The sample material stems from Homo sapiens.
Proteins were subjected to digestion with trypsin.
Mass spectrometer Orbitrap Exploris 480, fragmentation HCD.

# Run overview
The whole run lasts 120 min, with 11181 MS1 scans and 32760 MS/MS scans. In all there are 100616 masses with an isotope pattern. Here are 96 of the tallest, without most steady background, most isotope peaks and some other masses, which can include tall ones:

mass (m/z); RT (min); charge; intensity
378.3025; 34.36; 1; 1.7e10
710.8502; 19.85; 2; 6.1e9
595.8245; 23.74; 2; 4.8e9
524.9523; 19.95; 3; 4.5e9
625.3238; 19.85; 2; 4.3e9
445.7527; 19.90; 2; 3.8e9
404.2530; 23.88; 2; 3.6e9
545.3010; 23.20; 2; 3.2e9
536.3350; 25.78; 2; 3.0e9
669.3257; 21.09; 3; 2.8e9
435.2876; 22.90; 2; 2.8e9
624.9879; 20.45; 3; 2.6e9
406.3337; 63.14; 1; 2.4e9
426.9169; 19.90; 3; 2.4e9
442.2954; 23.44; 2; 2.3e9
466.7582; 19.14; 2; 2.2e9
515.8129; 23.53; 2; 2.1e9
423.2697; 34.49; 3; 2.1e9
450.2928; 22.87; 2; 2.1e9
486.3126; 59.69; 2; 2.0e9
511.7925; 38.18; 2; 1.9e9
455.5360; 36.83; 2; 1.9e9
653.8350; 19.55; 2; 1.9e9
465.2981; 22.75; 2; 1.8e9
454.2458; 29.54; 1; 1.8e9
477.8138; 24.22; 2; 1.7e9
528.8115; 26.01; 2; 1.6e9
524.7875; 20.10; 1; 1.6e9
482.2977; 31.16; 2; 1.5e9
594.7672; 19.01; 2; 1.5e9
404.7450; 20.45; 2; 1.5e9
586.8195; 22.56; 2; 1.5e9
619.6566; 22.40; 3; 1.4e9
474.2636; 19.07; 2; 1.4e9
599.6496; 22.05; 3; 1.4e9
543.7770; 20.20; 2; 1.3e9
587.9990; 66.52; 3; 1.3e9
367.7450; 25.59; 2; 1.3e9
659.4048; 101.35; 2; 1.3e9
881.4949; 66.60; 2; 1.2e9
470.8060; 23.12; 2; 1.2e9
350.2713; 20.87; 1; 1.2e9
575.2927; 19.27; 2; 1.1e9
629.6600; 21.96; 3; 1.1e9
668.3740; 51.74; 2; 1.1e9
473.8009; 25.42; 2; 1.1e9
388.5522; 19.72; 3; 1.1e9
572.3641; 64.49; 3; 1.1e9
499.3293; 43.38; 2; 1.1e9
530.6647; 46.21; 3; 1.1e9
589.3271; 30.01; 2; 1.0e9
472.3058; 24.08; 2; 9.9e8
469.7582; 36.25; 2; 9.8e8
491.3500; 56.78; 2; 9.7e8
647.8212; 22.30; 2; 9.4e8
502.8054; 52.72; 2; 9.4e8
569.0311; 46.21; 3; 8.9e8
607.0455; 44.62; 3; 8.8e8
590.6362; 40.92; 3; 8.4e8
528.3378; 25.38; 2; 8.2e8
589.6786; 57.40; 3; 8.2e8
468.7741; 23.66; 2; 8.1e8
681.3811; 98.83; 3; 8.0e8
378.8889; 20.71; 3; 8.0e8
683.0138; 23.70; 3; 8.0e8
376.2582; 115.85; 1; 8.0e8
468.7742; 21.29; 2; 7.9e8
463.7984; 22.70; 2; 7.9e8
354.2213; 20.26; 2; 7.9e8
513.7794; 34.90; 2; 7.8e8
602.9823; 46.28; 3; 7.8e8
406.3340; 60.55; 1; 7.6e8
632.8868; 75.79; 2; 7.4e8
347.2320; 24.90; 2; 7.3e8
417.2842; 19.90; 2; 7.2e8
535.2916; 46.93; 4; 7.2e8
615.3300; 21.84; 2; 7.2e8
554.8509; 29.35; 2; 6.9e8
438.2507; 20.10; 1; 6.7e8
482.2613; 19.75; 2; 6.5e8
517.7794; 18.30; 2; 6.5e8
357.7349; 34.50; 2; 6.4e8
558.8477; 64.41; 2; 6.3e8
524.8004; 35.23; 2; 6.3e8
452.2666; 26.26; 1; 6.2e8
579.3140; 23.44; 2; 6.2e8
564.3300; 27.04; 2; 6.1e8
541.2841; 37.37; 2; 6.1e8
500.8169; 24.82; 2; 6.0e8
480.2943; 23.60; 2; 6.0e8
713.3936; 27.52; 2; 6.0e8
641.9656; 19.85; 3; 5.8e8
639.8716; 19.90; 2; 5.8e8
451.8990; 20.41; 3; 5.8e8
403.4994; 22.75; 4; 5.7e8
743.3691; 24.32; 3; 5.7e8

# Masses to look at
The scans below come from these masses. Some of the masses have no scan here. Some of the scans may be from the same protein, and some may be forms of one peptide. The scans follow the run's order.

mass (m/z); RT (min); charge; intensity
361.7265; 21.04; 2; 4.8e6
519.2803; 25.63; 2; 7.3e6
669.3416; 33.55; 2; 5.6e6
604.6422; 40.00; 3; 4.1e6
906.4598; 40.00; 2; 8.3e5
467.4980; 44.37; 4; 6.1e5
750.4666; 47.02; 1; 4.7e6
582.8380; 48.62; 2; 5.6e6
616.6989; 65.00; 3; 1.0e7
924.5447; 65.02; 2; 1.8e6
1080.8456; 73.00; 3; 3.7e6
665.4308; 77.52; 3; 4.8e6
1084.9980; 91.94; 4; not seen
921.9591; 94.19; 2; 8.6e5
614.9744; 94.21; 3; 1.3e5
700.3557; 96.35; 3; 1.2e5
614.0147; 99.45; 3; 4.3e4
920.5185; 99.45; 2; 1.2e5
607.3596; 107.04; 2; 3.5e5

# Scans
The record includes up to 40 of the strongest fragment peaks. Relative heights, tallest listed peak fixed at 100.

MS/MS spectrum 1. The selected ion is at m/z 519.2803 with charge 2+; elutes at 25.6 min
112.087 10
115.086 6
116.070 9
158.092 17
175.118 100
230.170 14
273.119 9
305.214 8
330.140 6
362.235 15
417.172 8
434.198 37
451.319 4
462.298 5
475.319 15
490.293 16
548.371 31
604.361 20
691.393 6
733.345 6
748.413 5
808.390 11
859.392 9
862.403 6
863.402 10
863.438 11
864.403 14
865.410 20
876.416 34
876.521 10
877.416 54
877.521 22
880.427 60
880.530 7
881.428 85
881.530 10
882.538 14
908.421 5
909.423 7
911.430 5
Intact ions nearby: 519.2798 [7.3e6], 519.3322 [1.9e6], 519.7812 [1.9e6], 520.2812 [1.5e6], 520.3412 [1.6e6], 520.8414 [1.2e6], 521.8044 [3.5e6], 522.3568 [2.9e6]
Annotated peaks:
175.12 y(1)
434.20 y(4)
362.24 b(1)
475.32 b(2)
604.36 b(3)
691.39 b(4)
748.41 b(5)
863.44 b(6)
158.09 y(1)-NH3
273.12 y(2)-NH3
330.14 y(3)-NH3
417.17 y(4)-NH3
112.09 R-NH3 immonium
305.21 whole tag
Match: [TMTpro]-GLQ[Deamidated]SGDR
Confidence: 0.99
Protein: Amine oxidase [copper-containing] 3 (AOC3, Q16853)

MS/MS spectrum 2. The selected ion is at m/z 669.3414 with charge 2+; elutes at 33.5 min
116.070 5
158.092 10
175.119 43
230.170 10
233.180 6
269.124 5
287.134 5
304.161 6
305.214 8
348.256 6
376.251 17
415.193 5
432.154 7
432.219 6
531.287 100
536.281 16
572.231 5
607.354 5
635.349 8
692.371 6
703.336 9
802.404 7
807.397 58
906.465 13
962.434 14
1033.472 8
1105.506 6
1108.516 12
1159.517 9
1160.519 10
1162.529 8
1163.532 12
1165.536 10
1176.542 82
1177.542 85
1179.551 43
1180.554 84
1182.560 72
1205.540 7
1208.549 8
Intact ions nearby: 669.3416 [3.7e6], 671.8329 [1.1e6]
Annotated peaks:
175.12 y(1)
304.16 y(2)
432.22 y(3)
531.29 y(4)
703.34 y(6)
802.40 y(7)
962.43 y(8)
376.25 b(1)
536.28 b(2)
635.35 b(3)
692.37 b(4)
807.40 b(5)
906.47 b(6)
158.09 y(1)-NH3
287.13 y(2)-NH3
415.19 y(3)-NH3
348.26 a(1)
607.35 a(3)
432.15 int. C[Carbamidomethyl]VGD
305.21 whole tag
Match: [TMTpro]-AC[Carbamidomethyl]VGDVQER
Confidence: 0.99
Protein: Thrombospondin-2 (THBS2, P35442)

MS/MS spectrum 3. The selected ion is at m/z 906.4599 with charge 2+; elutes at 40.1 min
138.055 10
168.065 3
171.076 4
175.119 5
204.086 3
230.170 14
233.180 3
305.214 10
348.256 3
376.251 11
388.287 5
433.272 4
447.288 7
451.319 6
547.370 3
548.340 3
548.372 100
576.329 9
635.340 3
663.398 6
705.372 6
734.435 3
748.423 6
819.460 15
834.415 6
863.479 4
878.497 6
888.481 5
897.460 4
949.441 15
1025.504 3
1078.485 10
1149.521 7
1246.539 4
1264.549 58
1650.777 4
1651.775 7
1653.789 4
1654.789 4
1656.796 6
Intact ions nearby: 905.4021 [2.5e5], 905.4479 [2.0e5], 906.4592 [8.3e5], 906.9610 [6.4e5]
Annotated peaks:
451.32 y(1)
548.37 y(2)
663.40 y(3)
734.44 y(4)
863.48 y(5)
376.25 b(1)
447.29 b(2)
576.33 b(3)
705.37 b(4)
834.42 b(5)
949.44 b(6)
1078.49 b(7)
1149.52 b(8)
1264.55 b(9)
1246.54 b(9)-H2O
348.26 a(1)
548.34 a(3)
897.46 prec-H2O++
305.21 whole tag
Match: [TMTpro]-AAEEEDEADPK[TMTpro]
Confidence: 0.99
Protein: Parathymosin (PTMS, P20962)

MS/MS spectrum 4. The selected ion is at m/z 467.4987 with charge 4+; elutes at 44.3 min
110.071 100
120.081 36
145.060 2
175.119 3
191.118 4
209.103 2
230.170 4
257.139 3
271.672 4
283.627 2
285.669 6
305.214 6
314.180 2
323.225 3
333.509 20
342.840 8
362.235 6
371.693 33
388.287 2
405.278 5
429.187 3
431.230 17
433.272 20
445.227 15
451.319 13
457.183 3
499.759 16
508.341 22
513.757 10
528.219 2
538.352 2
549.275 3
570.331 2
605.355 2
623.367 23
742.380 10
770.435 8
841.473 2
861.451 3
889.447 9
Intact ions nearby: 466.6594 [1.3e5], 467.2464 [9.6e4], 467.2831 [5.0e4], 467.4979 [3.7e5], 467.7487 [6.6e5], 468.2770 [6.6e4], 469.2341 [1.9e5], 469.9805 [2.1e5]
Annotated peaks:
451.32 y(1)
508.34 y(2)
623.37 y(3)
770.44 y(4)
841.47 y(5)
362.24 b(1)
433.27 b(2)
570.33 b(3)
285.67 b(3)++
314.18 b(4)++
742.38 b(5)
371.69 b(5)++
889.45 b(6)
445.23 b(6)++
513.76 b(7)++
342.84 b(7)+++
549.28 b(8)++
605.36 y(3)-H2O
405.28 a(2)
861.45 a(6)
209.10 int. AH
457.18 int. HGDF
110.07 H immonium
120.08 F immonium
305.21 whole tag
Match: [TMTpro]-GAHGDFHAFDGK[TMTpro]
Confidence: 0.99
Protein: Macrophage metalloelastase (MMP12, P39900)

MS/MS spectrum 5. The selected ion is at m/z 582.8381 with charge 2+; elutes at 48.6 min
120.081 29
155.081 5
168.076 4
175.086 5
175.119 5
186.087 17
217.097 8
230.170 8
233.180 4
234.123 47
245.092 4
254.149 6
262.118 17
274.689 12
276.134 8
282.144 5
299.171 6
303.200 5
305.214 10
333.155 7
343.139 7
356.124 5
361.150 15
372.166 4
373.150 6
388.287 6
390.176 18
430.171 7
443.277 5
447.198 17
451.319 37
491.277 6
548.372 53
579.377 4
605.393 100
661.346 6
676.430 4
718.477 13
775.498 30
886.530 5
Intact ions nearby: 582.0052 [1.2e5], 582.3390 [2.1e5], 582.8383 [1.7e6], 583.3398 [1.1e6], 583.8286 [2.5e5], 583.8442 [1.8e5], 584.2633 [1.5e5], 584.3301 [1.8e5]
Annotated peaks:
451.32 y(1)
548.37 y(2)
605.39 y(3)
718.48 y(4)
775.50 y(5)
262.12 b(2)
390.18 b(3)
447.20 b(4)
886.53 y(6)-NH3
245.09 b(2)-NH3
372.17 b(3)-H2O
373.15 b(3)-NH3
430.17 b(4)-NH3
234.12 a(2)
155.08 int. GP
186.09 int. QG
276.13 int. FQ
299.17 int. QGI
333.16 int. FQG
120.08 F immonium
305.21 whole tag
Match: NFQGIGPK[TMTpro]
Confidence: 0.99
Protein: Macrophage metalloelastase (MMP12, P39900)

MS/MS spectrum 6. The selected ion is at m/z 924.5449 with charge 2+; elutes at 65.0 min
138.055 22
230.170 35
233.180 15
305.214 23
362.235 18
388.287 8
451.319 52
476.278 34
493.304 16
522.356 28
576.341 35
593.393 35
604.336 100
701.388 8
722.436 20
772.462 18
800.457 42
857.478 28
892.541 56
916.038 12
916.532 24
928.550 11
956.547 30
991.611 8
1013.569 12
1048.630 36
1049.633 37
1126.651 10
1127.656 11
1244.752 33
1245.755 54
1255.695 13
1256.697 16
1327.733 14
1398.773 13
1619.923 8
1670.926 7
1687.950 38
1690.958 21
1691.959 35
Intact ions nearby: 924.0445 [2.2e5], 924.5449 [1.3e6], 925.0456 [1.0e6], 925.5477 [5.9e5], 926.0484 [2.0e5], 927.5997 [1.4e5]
Annotated peaks:
451.32 y(1)
522.36 y(2)
593.39 y(3)
722.44 y(4)
892.54 y(6)
991.61 y(7)
1048.63 y(8)
1244.75 y(10)
362.24 b(1)
476.28 b(2)
604.34 b(3)
701.39 b(4)
800.46 b(5)
857.48 b(6)
956.55 b(7)
1013.57 b(8)
1126.65 b(9)
1255.70 b(10)
576.34 a(3)
772.46 a(5)
928.55 a(7)
916.04 prec-NH3++
305.21 whole tag
916.53 prec-NH3++ iso1
1049.63 y(8) iso1
1127.66 b(9) iso1
1256.70 b(10) iso1
Match: [TMTpro]-GNQPVGVGLEAAK[TMTpro]
Confidence: 0.99
Protein: Thrombospondin-2 (THBS2, P35442)

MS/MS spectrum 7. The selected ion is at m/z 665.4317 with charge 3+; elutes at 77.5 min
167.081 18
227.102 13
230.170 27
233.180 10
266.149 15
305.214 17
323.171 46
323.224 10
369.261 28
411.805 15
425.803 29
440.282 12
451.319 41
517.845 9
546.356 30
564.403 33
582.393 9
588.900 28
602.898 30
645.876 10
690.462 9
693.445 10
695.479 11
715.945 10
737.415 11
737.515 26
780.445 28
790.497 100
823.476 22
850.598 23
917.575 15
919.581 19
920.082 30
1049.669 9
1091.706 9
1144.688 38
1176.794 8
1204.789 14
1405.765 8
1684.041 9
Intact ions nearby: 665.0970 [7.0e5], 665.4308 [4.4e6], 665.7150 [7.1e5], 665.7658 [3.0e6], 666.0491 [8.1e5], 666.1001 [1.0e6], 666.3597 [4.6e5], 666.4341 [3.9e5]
Annotated peaks:
451.32 y(1)
564.40 y(2)
693.45 y(3)
790.50 y(4)
1144.69 y(8)
737.52 b(1)
369.26 b(1)++
850.60 b(2)
425.80 b(2)++
517.85 b(4)++
1091.71 b(5)
546.36 b(5)++
1204.79 b(6)
602.90 b(6)++
715.95 b(8)++
1176.79 a(6)
227.10 int. PE
305.21 whole tag
Match: [TMTpro]-K[TMTpro]IPSGLPELK[TMTpro]
Confidence: 0.99
Protein: Asporin (ASPN, Q9BXN1)

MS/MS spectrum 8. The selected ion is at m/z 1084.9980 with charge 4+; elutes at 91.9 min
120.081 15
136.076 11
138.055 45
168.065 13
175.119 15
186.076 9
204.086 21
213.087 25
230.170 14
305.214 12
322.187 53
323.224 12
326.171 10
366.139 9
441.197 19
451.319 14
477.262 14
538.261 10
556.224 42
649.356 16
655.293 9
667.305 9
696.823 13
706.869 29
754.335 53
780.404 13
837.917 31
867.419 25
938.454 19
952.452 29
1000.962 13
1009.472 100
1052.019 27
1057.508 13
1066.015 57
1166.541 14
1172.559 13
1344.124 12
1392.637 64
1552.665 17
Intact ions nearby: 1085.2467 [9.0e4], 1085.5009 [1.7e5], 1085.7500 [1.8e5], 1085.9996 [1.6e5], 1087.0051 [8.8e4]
Annotated peaks:
175.12 y(1)
322.19 y(2)
538.26 y(4)
667.31 y(5)
754.34 y(6)
867.42 y(7)
938.45 y(8)
1166.54 y(10)
1392.64 y(12)
696.82 y(12)++
1552.67 y(13)
477.26 b(2)
649.36 b(6)++
706.87 b(7)++
780.40 b(8)++
837.92 b(9)++
952.45 b(11)++
1009.47 b(12)++
1066.02 b(13)++
1000.96 b(12)-NH3++
1057.51 b(13)-NH3++
213.09 int. PD
326.17 int. IPD
441.20 int. PDID
556.22 int. PDIDD
655.29 int. PDIDDV
120.08 F immonium
305.21 whole tag
Match: [TMTpro]-GDIC[Carbamidomethyl]K[TMTpro]DDFDNDNIPDIDDVC[Carbamidomethyl]PENNAISETDFR
Confidence: 0.99
Protein: Thrombospondin-2 (THBS2, P35442)

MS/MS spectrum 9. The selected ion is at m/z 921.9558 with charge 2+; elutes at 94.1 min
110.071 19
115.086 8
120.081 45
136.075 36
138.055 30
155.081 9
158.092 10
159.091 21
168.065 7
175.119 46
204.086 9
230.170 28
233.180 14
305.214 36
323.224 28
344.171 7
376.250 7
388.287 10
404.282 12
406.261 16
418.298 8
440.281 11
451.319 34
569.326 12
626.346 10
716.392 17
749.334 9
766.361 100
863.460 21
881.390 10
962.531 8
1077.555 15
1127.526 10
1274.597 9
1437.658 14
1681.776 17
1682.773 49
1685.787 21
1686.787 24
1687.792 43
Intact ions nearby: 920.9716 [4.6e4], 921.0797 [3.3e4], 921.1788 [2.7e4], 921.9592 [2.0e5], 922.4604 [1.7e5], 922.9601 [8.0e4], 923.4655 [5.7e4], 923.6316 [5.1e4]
Annotated peaks:
175.12 y(1)
766.36 y(5)
881.39 y(6)
1127.53 y(8)
1274.60 y(9)
1437.66 y(10)
406.26 b(1)
569.33 b(2)
716.39 b(3)
863.46 b(4)
962.53 b(5)
1077.56 b(6)
158.09 y(1)-NH3
344.17 y(2)-NH3
749.33 y(5)-NH3
120.08 F immonium
136.08 Y immonium
159.09 W immonium
305.21 whole tag
Match: [TMTpro]-TYFFVDNQYWR
Confidence: 0.99
Protein: Macrophage metalloelastase (MMP12, P39900)

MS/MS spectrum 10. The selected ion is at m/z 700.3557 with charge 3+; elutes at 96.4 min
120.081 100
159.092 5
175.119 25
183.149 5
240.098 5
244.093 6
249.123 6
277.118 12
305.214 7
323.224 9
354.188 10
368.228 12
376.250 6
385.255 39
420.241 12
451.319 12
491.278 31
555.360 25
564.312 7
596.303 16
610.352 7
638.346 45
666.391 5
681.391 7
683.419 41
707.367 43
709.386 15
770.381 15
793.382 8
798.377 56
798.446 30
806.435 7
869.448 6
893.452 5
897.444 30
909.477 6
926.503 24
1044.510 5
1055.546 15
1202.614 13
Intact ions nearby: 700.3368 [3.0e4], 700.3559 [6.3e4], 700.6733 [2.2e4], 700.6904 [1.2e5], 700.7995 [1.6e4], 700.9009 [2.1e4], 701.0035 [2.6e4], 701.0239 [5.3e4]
Annotated peaks:
175.12 y(1)
385.26 y(3)
555.36 y(5)
683.42 y(6)
798.45 y(7)
926.50 y(8)
1055.55 y(9)
1202.61 y(10)
420.24 b(1)
491.28 b(2)
638.35 b(3)
798.38 b(4)
897.44 b(5)
1044.51 b(6)
368.23 y(3)-NH3
666.39 y(6)-NH3
909.48 y(8)-NH3
610.35 a(3)
770.38 a(4)
869.45 a(5)
244.09 int. QN[Deamidated]
249.12 int. FE-CO
277.12 int. FE
120.08 F immonium
305.21 whole tag
Match: [TMTpro]-DAFC[Carbamidomethyl]VFEQN[Deamidated]QGLPLR
Confidence: 0.99
Protein: Amine oxidase [copper-containing] 3 (AOC3, Q16853)

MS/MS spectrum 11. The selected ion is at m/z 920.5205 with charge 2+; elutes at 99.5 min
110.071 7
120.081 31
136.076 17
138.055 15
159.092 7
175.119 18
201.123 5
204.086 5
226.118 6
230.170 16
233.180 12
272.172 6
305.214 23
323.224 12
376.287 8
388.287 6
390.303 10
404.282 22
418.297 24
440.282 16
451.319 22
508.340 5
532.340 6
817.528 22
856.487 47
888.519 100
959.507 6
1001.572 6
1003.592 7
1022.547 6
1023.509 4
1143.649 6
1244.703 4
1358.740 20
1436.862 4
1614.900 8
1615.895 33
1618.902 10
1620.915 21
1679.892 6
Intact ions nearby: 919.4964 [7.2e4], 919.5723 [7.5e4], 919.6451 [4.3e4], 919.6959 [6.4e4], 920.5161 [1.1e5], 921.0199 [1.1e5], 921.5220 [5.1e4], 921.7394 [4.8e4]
Annotated peaks:
175.12 y(1)
817.53 y(7)
1003.59 y(9)
418.30 b(1)
532.34 b(2)
1023.51 b(7)
1143.65 y(11)-CH4SO
1244.70 y(12)-CH4SO
1358.74 y(13)-CH4SO
959.51 b(7)-CH4SO
390.30 a(1)
888.52 prec-CH4SO++
120.08 F immonium
305.21 whole tag
Match: [TMTpro]-INTGM[Oxidation]ADILVVFAR
Confidence: 0.90
Protein: Macrophage metalloelastase (MMP12, P39900)

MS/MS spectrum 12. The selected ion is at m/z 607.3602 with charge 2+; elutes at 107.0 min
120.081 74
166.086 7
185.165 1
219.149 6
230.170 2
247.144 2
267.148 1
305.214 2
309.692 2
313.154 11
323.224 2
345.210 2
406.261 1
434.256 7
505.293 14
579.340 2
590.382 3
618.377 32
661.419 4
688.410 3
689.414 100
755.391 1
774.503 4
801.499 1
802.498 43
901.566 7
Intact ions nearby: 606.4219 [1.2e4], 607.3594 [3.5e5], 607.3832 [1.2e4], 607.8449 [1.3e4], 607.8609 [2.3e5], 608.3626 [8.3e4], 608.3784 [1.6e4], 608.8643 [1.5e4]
Annotated peaks:
166.09 y(1)
313.15 y(2)
434.26 b(1)
505.29 b(2)
618.38 b(3)
689.41 b(4)
802.50 b(5)
901.57 b(6)
406.26 a(1)
590.38 a(3)
661.42 a(4)
774.50 a(5)
219.15 int. VF-CO
247.14 int. VF
120.08 F immonium
305.21 whole tag
Match: [TMTpro]-EALAIVFF
Confidence: 0.99
Protein: Amine oxidase [copper-containing] 3 (AOC3, Q16853)

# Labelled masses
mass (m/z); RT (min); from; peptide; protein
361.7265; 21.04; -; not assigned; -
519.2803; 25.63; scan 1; [TMTpro]-GLQ[Deamidated]SGDR; AOC3
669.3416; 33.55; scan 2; [TMTpro]-AC[Carbamidomethyl]VGDVQER; THBS2
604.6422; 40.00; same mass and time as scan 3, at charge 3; [TMTpro]-AAEEEDEADPK[TMTpro]; PTMS
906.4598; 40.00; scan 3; [TMTpro]-AAEEEDEADPK[TMTpro]; PTMS
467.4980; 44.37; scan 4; [TMTpro]-GAHGDFHAFDGK[TMTpro]; MMP12
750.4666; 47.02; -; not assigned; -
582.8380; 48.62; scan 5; NFQGIGPK[TMTpro]; MMP12
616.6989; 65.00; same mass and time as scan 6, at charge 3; [TMTpro]-GNQPVGVGLEAAK[TMTpro]; THBS2
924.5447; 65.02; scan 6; [TMTpro]-GNQPVGVGLEAAK[TMTpro]; THBS2
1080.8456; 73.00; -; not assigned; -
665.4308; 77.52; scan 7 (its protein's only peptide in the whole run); [TMTpro]-K[TMTpro]IPSGLPELK[TMTpro]; ASPN (rests on one peptide)
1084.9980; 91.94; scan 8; [TMTpro]-GDIC[Carbamidomethyl]K[TMTpro]DDFDNDNIPDIDDVC[Carbamidomethyl]PENNAISETDFR; THBS2
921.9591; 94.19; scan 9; [TMTpro]-TYFFVDNQYWR; MMP12
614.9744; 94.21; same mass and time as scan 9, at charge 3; [TMTpro]-TYFFVDNQYWR; MMP12
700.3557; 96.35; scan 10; [TMTpro]-DAFC[Carbamidomethyl]VFEQN[Deamidated]QGLPLR; AOC3
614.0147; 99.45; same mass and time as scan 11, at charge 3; [TMTpro]-INTGM[Oxidation]ADILVVFAR; MMP12
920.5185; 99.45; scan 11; [TMTpro]-INTGM[Oxidation]ADILVVFAR; MMP12
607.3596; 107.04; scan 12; [TMTpro]-EALAIVFF; AOC3

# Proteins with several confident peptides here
- Scans 1, 10 and 12: 3 peptides of Amine oxidase [copper-containing] 3 (AOC3, Q16853). These scans cover residues 123-130, 217-223 and 427-441 of its 763 residues.
- Scans 2, 6 and 8: 3 peptides of Thrombospondin-2 (THBS2, P35442). These scans cover residues 532-540, 628-640 and 929-960 of its 1172 residues.
- Scans 4, 5, 9 and 11: 4 peptides of Macrophage metalloelastase (MMP12, P39900). These scans cover residues 152-177, 392-402 and 421-428 of its 470 residues.